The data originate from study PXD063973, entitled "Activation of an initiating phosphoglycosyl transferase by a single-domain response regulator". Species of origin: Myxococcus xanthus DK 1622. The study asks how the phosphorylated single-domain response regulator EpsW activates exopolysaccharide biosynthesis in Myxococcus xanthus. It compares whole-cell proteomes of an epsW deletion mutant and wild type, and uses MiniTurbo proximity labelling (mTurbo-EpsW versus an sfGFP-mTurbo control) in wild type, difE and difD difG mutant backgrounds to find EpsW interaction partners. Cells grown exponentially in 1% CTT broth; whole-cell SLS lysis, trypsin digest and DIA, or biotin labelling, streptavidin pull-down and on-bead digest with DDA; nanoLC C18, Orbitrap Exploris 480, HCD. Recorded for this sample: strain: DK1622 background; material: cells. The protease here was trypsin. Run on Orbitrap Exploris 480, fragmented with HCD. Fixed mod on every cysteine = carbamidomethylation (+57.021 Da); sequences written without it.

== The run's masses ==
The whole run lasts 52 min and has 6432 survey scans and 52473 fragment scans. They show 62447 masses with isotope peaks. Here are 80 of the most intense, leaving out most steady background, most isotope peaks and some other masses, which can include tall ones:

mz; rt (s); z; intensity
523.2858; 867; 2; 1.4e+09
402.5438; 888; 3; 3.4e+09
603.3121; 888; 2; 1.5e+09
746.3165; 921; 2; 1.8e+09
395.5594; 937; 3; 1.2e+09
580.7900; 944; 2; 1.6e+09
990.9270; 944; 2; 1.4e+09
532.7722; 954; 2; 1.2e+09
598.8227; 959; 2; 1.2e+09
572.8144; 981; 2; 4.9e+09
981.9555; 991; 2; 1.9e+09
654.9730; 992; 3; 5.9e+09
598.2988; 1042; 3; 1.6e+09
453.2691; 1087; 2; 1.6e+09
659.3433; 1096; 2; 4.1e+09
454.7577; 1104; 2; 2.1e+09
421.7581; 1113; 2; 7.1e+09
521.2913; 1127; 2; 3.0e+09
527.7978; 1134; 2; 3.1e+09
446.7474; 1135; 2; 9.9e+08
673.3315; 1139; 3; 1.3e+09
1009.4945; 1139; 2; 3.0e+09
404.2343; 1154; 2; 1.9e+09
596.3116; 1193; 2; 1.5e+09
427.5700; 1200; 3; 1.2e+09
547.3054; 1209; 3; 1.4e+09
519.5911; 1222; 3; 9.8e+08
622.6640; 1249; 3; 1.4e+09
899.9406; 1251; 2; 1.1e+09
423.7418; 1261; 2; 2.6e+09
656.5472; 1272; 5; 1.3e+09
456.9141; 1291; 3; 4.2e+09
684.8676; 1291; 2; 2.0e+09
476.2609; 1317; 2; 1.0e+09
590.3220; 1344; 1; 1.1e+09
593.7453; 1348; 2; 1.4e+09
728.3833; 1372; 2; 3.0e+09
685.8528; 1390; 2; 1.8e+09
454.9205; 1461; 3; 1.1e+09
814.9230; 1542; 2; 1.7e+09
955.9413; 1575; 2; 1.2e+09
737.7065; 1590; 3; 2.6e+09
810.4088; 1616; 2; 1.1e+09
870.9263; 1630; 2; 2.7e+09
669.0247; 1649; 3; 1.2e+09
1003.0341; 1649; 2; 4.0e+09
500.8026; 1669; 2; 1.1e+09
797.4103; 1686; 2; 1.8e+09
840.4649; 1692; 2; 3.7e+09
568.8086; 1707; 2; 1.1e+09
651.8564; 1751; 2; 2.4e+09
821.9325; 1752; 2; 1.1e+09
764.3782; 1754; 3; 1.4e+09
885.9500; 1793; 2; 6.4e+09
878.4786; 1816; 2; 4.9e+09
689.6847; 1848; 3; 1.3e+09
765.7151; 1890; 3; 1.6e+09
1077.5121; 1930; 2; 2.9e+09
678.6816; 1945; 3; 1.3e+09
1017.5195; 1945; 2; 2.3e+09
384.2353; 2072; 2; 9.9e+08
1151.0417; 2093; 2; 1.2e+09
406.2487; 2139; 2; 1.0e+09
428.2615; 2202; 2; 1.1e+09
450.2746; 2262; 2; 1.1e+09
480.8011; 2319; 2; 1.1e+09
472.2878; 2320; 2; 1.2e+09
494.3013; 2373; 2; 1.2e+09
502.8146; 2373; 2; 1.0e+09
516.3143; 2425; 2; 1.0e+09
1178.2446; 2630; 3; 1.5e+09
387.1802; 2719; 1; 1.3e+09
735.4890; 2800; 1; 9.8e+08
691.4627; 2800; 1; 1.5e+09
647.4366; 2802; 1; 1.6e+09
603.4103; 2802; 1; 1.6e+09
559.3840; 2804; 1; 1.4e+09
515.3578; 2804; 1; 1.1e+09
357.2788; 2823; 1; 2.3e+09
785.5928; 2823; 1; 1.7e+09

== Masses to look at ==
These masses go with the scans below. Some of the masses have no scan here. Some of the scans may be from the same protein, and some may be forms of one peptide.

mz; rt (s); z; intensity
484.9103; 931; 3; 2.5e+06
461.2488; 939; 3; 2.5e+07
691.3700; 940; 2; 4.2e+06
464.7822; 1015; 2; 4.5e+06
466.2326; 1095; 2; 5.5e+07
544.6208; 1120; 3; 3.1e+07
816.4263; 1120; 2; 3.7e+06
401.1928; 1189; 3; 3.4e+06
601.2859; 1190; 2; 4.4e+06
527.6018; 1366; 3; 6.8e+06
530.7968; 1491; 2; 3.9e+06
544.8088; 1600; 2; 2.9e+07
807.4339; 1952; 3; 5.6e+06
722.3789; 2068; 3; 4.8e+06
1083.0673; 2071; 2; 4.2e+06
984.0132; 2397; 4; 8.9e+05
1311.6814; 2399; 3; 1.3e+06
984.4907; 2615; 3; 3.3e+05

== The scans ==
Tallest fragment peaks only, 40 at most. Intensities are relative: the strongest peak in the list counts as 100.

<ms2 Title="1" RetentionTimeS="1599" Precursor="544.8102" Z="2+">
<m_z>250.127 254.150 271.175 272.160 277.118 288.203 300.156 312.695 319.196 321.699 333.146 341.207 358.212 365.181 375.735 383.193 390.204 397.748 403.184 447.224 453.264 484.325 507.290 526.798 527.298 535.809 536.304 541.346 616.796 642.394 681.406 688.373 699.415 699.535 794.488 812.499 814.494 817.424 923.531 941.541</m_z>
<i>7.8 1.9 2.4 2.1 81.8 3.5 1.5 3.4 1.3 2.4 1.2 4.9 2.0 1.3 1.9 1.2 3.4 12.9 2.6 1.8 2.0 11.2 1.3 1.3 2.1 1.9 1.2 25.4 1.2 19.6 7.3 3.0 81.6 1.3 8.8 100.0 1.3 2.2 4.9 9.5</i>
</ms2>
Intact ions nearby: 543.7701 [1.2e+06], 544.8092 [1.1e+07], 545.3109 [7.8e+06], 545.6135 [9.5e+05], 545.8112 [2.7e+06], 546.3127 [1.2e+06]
Ion assignments:
288.203 y2
484.325 y4
541.346 y5
271.175 y5^2+
642.394 y6
321.699 y6^2+
699.415 y7
812.499 y8
941.541 y9
277.118 b2
390.204 b3
447.224 b4
312.695 y6-H2O^2+
681.406 y7-H2O
341.207 y7-H2O^2+
794.488 y8-H2O
397.748 y8-H2O^2+
923.531 y9-H2O
535.809 precursor-H2O^2+
254.150 int. GPV
272.160 int. LGT
300.156 int. ELG
Interpretation: FELGTGPVLR
Reliability: almost certain

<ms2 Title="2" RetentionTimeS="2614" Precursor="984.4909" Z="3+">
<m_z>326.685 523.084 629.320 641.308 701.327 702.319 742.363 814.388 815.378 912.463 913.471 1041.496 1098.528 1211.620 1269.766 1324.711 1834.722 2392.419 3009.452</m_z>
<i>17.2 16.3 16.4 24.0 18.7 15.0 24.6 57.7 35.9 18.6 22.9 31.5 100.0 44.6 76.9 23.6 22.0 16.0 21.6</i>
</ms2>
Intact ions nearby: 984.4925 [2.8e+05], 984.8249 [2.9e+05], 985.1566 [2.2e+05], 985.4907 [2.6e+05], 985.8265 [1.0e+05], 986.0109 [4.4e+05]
Ion assignments:
641.308 y5
742.363 y6
912.463 y8
1041.496 y9
1098.528 y10
1211.620 y11
1324.711 y12
701.327 int. PAQFEQ
Interpretation: QQNNITDPAQFEQLLLGEGLTMATYR
Reliability: highly likely

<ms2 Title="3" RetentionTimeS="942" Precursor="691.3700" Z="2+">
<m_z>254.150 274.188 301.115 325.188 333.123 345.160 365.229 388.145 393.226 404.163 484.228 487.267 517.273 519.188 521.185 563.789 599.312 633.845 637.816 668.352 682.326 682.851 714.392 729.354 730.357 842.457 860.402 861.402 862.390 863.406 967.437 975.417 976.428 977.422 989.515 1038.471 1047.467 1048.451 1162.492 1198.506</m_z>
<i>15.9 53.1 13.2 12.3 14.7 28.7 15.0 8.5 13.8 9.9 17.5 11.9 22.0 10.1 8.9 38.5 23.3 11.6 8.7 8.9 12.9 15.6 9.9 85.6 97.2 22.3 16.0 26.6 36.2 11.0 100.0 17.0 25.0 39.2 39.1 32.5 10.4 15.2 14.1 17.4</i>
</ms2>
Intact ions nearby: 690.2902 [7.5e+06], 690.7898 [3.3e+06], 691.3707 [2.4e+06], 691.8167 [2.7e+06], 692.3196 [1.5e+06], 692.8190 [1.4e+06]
Ion assignments:
487.267 y4
714.392 y6
842.457 y7
989.515 y8
563.789 y9^2+
599.312 y10^2+
393.226 b4
668.352 b6
633.845 b11^2+
365.229 a4
682.851 precursor-NH3^2+
Interpretation: ALAHFQQVSQRP
Reliability: almost certain

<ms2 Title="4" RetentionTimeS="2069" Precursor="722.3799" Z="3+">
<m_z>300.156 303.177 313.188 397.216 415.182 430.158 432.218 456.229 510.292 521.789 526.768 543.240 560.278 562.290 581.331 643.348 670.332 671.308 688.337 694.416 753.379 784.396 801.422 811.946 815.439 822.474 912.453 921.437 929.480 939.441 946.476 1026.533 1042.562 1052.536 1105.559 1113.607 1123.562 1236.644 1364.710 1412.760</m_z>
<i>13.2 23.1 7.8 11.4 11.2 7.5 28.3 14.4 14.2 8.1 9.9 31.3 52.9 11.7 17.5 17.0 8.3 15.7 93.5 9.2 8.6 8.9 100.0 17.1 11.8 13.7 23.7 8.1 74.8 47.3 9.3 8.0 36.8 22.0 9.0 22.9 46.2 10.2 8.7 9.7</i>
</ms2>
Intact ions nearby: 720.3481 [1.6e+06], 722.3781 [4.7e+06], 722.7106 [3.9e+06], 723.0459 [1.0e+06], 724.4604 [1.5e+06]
Ion assignments:
303.177 y2
432.218 y3
560.278 y4
688.337 y5
801.422 y6
929.480 y7
1042.562 y8
521.789 y8^2+
1113.607 y9
1412.760 y12
811.946 y14^2+
300.156 b3
415.182 b4
543.240 b5
753.379 b7
939.441 b9
1123.562 b11
1236.644 b12
1364.710 b13
670.332 y5-H2O
671.308 y5-NH3
784.396 y6-NH3
912.453 y7-NH3
921.437 b9-H2O
1105.559 b11-H2O
313.188 int. ALQ
430.158 int. DADQ
510.292 int. PLGEL
581.331 int. PLGELA
Interpretation: LDADQPLGELALQLQQEQR
Reliability: almost certain

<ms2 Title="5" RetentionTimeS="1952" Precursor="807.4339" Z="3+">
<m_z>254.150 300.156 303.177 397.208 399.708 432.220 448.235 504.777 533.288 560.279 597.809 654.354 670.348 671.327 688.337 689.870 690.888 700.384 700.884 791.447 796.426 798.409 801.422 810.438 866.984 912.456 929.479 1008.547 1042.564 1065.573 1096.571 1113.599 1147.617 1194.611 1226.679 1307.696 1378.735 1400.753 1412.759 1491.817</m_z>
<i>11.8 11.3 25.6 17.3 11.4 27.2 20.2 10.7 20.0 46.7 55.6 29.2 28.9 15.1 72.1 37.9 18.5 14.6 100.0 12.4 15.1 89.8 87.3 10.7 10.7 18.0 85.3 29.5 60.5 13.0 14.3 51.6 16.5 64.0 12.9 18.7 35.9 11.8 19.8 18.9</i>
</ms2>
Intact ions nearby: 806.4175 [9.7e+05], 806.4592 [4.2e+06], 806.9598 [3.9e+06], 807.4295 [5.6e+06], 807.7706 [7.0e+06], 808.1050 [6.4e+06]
Compared with scan 4, the neutral mass is about 255.16 Da heavier. Recurring here: that scan's y3, y4, y5, y6, y7, y8, y9 and y12. Shifted by that mass: scan 4's b4 to 670.348 (b6 here), b5 to 798.409 (b7 here), b7 to 1008.547 (b9 here), b9 to 1194.611 (b11 here), b11 to 1378.735 (b13 here).
Ion assignments:
303.177 y2
432.220 y3
560.279 y4
688.337 y5
801.422 y6
929.479 y7
1042.564 y8
1113.599 y9
1226.679 y10
1412.759 y12
670.348 b6
798.409 b7
399.708 b7^2+
448.235 b8^2+
1008.547 b9
504.777 b9^2+
1065.573 b10
533.288 b10^2+
1194.611 b11
597.809 b11^2+
1307.696 b12
654.354 b12^2+
1378.735 b13
689.870 b13^2+
1491.817 b14
810.438 b15^2+
866.984 b16^2+
912.456 y7-NH3
1096.571 y9-NH3
300.156 int. LDA
397.208 int. PLGE
Interpretation: VRLDADQPLGELALQLQQEQR
Reliability: almost certain

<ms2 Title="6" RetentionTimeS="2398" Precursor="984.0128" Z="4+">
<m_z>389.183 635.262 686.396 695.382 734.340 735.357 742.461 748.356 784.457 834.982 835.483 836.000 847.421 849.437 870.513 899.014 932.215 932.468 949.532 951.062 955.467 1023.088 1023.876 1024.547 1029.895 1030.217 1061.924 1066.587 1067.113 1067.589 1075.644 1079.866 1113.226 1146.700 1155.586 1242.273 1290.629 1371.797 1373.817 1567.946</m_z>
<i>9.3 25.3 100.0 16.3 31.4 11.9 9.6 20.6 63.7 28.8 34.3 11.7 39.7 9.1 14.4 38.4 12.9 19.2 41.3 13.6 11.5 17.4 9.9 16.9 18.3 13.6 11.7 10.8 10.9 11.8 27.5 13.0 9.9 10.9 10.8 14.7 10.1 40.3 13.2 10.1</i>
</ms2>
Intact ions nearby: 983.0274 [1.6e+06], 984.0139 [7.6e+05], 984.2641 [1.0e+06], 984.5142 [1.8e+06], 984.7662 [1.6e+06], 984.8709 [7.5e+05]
Ion assignments:
742.461 y7
1075.644 y10
1371.797 y14
686.396 y14^2+
784.457 y16^2+
834.982 y17^2+
870.513 y18^2+
899.014 y19^2+
949.532 y20^2+
1023.088 y21^2+
1066.587 y22^2+
635.262 b6
734.340 b7
847.421 b8
835.483 y17^2+ isotope
Interpretation: VDGAEYVLPAADVLQMESFTGATPVPGAAPHVAGLVQVR
Reliability: highly likely

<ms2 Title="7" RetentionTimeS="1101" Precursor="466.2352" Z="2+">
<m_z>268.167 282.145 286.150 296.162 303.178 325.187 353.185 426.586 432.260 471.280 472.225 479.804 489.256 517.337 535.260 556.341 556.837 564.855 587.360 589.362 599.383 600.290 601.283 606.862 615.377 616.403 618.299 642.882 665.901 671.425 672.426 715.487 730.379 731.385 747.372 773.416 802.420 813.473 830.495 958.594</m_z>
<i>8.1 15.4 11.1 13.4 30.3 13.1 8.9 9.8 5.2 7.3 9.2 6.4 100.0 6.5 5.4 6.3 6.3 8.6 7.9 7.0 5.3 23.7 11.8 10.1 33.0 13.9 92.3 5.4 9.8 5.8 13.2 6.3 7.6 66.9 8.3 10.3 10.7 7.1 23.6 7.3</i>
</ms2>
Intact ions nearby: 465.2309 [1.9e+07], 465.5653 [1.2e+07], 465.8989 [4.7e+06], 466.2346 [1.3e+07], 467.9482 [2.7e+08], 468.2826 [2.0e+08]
Ion assignments:
303.178 y2
489.256 y3
618.299 y4
731.385 y5
802.420 y6
286.150 y2-NH3
472.225 y3-NH3
600.290 y4-H2O
296.162 b3-H2O
Interpretation: EALEWQR
Reliability: almost certain

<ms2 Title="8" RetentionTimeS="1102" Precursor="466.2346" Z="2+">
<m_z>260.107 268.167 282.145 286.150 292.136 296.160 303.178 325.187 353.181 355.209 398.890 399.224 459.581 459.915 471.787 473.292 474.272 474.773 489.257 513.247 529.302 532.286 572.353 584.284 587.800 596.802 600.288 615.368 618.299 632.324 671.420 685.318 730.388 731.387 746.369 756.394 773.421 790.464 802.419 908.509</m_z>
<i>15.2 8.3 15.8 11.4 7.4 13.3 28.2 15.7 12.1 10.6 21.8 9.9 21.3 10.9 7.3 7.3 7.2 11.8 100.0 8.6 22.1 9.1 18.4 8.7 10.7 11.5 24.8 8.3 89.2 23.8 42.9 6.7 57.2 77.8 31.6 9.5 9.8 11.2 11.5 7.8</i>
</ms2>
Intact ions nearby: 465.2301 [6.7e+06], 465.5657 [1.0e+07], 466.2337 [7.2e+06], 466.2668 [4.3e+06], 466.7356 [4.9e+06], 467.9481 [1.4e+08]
The same precursor as scan 7 and at about the same time. The peaks in common include scan 7's y2, y3, y4, y5 and y6.
Ion assignments:
303.178 y2
489.257 y3
618.299 y4
731.387 y5
802.419 y6
286.150 y2-NH3
600.288 y4-H2O
296.160 b3-H2O
Interpretation: EALEWQR
Reliability: almost certain

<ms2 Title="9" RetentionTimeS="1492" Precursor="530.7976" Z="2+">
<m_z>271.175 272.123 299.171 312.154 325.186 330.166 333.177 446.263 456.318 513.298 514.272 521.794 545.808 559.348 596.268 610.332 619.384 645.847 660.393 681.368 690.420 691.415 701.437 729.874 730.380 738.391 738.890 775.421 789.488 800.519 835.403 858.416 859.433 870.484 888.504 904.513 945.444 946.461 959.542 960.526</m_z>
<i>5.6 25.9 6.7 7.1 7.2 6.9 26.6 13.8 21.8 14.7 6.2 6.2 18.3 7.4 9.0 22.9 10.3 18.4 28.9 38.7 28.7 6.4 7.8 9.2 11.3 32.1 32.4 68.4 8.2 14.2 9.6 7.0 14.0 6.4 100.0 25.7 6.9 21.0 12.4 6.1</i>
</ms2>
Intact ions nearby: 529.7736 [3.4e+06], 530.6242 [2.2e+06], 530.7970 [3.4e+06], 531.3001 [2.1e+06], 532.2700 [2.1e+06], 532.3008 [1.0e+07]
Ion assignments:
333.177 y3
446.263 y4
559.348 y5
660.393 y6
775.421 y7
888.504 y8
959.542 y9
521.794 precursor-H2O^2+
312.154 int. LDT-H2O
330.166 int. LDT
Interpretation: TALDTLIGEK
Reliability: almost certain

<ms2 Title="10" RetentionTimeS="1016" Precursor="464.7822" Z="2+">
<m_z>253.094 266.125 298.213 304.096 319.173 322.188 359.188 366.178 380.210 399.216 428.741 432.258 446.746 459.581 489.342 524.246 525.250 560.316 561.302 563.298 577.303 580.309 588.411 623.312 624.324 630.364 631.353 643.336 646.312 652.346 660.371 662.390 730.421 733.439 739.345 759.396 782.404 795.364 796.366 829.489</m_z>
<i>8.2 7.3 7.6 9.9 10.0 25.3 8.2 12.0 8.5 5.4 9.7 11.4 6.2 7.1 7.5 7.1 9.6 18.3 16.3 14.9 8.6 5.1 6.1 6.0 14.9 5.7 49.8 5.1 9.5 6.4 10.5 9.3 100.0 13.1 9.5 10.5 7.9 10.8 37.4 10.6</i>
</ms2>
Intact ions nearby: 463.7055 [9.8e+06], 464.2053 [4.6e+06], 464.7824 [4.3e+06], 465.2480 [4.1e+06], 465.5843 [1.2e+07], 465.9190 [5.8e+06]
Ion assignments:
319.173 y3
432.258 y4
560.316 y5
631.353 y6
730.421 y7
829.489 y8
298.213 b3
Interpretation: VVVAQLGSR
Reliability: almost certain
Probably co-isolated: MGDVSDFR (2+, m/z 463.70): b3 304.096, y2 322.188, y4 524.246, y5 623.312, y7 795.364

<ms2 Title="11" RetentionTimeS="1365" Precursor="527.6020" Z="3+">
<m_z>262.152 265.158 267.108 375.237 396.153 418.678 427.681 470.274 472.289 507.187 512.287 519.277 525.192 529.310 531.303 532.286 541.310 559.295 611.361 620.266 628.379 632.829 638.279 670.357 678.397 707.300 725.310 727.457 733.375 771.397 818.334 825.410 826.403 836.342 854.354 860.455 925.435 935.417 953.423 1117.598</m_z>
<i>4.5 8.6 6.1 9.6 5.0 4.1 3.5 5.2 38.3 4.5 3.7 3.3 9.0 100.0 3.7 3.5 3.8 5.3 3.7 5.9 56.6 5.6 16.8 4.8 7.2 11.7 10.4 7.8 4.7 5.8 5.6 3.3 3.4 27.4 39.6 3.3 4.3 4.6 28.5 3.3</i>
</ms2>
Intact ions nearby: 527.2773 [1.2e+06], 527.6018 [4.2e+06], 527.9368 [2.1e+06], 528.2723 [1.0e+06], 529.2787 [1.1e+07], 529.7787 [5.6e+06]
Ion assignments:
262.152 y2
375.237 y3
472.289 y4
529.310 y5
265.158 y5^2+
628.379 y6
267.108 b2
396.153 b3
525.192 b4
638.279 b5
725.310 b6
854.354 b7
427.681 b7^2+
953.423 b8
512.287 y5-NH3
507.187 b4-H2O
620.266 b5-H2O
707.300 b6-H2O
836.342 b7-H2O
418.678 b7-H2O^2+
935.417 b8-H2O
Interpretation: EHEELSEVVGPLSR
Reliability: almost certain

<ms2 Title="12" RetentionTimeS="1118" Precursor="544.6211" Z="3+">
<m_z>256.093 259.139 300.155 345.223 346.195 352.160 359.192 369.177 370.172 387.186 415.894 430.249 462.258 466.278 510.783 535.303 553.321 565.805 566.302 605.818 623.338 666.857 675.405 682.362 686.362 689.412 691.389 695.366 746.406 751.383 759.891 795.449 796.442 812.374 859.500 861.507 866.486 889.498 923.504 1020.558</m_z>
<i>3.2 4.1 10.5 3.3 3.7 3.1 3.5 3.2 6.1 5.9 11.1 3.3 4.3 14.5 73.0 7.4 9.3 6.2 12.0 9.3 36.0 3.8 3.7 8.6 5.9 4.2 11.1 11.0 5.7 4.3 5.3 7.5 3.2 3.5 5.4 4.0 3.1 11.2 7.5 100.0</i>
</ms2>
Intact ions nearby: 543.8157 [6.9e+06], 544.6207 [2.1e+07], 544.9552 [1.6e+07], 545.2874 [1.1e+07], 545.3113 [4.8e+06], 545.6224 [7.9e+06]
Ion assignments:
345.223 y3
553.321 y5
682.362 y6
795.449 y7
866.486 y8
923.504 y9
462.258 y9^2+
1020.558 y10
510.783 y10^2+
623.338 y12^2+
666.857 y13^2+
695.366 y14^2+
759.891 y15^2+
300.155 b3
387.186 b4
565.805 y11-H2O^2+
566.302 y11-NH3^2+
686.362 y14-H2O^2+
369.177 b4-H2O
359.192 a4
370.172 int. GSPQ
Interpretation: LEGSPQPGALEHAVAR
Reliability: almost certain

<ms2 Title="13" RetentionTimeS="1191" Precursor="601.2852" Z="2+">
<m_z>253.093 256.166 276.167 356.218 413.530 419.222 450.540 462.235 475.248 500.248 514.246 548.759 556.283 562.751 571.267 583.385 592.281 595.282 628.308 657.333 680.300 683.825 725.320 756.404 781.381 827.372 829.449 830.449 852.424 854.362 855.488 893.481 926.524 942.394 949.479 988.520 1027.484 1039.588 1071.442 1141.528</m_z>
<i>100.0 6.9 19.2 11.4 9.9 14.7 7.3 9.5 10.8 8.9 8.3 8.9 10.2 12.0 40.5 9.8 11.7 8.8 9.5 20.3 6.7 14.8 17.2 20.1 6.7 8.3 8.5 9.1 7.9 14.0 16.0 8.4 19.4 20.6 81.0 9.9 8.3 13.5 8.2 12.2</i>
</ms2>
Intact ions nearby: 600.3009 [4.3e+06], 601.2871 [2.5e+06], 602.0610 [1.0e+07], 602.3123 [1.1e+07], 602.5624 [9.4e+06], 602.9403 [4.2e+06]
Ion assignments:
462.235 y3
781.381 y6
852.424 y7
949.479 y8
253.093 b2
592.281 precursor-H2O^2+
Interpretation: DHPAATFWEK
Reliability: highly likely

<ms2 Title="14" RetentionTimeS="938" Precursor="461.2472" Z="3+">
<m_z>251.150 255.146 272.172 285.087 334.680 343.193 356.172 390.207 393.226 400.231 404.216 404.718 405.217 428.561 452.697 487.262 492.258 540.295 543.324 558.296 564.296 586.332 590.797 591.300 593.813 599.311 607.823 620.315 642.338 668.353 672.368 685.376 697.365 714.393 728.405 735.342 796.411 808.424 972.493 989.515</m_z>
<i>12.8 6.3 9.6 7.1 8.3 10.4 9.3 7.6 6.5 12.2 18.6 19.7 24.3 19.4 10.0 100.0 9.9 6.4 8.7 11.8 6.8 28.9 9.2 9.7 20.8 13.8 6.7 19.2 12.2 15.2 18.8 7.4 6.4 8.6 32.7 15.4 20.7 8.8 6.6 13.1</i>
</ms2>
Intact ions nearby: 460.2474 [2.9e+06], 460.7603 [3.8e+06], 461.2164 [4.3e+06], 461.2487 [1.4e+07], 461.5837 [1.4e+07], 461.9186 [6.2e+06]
The same neutral mass as scan 3, in a different charge state and at about the same time. Shared peaks include scan 3's b4, b6, y4, y6, y8 and y10^2+.
Ion assignments:
272.172 y2
400.231 y3
487.262 y4
586.332 y5
714.393 y6
989.515 y8
599.311 y10^2+
393.226 b4
540.295 b5
668.353 b6
334.680 b6^2+
796.411 b7
255.146 y2-NH3
697.365 y6-NH3
972.493 y8-NH3
590.797 y10-NH3^2+
356.172 int. AHF
591.300 y10-NH3^2+ isotope
Interpretation: ALAHFQQVSQRP
Reliability: almost certain

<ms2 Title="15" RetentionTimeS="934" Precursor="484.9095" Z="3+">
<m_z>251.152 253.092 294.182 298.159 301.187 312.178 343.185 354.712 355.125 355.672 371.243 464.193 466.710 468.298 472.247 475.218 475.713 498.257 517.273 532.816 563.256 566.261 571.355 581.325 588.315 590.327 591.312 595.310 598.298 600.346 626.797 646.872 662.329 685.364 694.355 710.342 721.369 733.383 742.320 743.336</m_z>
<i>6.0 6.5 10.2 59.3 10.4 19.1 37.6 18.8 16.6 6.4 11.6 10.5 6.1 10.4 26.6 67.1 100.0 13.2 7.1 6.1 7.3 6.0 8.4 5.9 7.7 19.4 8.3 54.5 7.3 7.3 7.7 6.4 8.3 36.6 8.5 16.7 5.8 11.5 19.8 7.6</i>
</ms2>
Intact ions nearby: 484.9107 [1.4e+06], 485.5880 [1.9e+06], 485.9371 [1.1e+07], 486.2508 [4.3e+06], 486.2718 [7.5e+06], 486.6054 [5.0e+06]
Ion assignments:
626.797 y11^2+
Interpretation: TVAAASYEEMRPK
Reliability: about even

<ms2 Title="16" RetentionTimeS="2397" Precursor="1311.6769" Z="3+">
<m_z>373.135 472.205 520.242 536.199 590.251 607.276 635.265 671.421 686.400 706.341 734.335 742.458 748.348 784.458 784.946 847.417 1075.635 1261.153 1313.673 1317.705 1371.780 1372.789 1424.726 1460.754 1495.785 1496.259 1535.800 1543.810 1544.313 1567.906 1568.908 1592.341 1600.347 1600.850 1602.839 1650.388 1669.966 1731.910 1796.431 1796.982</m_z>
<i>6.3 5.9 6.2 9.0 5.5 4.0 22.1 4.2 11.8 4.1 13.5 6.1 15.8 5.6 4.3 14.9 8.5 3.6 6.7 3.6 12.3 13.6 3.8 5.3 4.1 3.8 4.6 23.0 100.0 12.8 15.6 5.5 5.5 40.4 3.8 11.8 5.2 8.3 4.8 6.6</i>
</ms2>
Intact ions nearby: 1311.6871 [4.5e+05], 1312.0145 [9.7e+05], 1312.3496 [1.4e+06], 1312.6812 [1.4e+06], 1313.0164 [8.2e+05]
The same neutral mass as scan 6, at another charge and at about the same time. The peaks in common include that scan's b6, b7, b8, y7, y10, y14, y14^2+ and y16^2+.
Ion assignments:
671.421 y6
742.458 y7
1075.635 y10
1371.780 y14
686.400 y14^2+
1567.906 y16
784.458 y16^2+
1543.810 y31^2+
1600.347 y32^2+
472.205 b5
635.265 b6
734.335 b7
847.417 b8
607.276 a6
706.341 a7
373.135 int. DGAE
1372.789 y14 isotope
1568.908 y16 isotope
Interpretation: VDGAEYVLPAADVLQMESFTGATPVPGAAPHVAGLVQVR
Reliability: highly likely

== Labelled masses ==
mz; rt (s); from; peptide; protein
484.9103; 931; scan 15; TVAAASYEEMRPK (uncertain); Peptidylprolyl cis-trans isomerase (Q1DF35), if the peptide is right
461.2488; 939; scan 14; ALAHFQQVSQRP; Non-ribosomal peptide synthase (Q1D3K7)
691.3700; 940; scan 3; ALAHFQQVSQRP; Non-ribosomal peptide synthase (Q1D3K7)
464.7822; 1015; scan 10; VVVAQLGSR; Chemotaxis protein CheW (Q1CWZ5)
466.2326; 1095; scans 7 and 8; EALEWQR; Non-ribosomal peptide synthase (Q1D3K7)
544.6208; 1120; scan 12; LEGSPQPGALEHAVAR; Non-ribosomal peptide synthase (Q1D3K7)
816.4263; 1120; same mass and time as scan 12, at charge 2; LEGSPQPGALEHAVAR; Non-ribosomal peptide synthase (Q1D3K7)
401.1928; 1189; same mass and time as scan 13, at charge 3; DHPAATFWEK; Non-ribosomal peptide synthase (Q1D3K7)
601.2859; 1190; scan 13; DHPAATFWEK; Non-ribosomal peptide synthase (Q1D3K7)
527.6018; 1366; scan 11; EHEELSEVVGPLSR; Non-ribosomal peptide synthase (Q1D3K7)
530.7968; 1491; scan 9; TALDTLIGEK; Peptidylprolyl cis-trans isomerase (Q1DF35)
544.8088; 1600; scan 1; FELGTGPVLR; Non-ribosomal peptide synthase (Q1D3K7)
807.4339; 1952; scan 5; VRLDADQPLGELALQLQQEQR; Non-ribosomal peptide synthase (Q1D3K7)
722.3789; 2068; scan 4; LDADQPLGELALQLQQEQR; Non-ribosomal peptide synthase (Q1D3K7)
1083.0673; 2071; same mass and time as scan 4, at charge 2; LDADQPLGELALQLQQEQR; Non-ribosomal peptide synthase (Q1D3K7)
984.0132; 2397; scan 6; VDGAEYVLPAADVLQMESFTGATPVPGAAPHVAGLVQVR; Chemotaxis protein CheW (Q1CWZ5)
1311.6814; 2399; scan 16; VDGAEYVLPAADVLQMESFTGATPVPGAAPHVAGLVQVR; Chemotaxis protein CheW (Q1CWZ5)
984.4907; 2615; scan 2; QQNNITDPAQFEQLLLGEGLTMATYR; Peptidylprolyl cis-trans isomerase (Q1DF35)

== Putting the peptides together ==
- Scans 1, 3, 4, 5, 7, 8, 11, 12, 13 and 14: 8 peptides of Non-ribosomal peptide synthase (MXAN_4598, Q1D3K7). These scans cover residues 33-48, 98-119, 191-200, 282-295 and 301-328 of its 1515 residues.
- Scans 2 and 9: 2 peptides of Peptidylprolyl cis-trans isomerase (MXAN_0468, Q1DF35). These scans cover residues 74-83 and 110-135 of its 325 residues. Scan 15 may belong here too.
- Scans 6, 10 and 16: 2 peptides of Chemotaxis protein CheW (MXAN_6963, Q1CWZ5). These scans cover residues 10-48 and 74-82 of its 148 residues.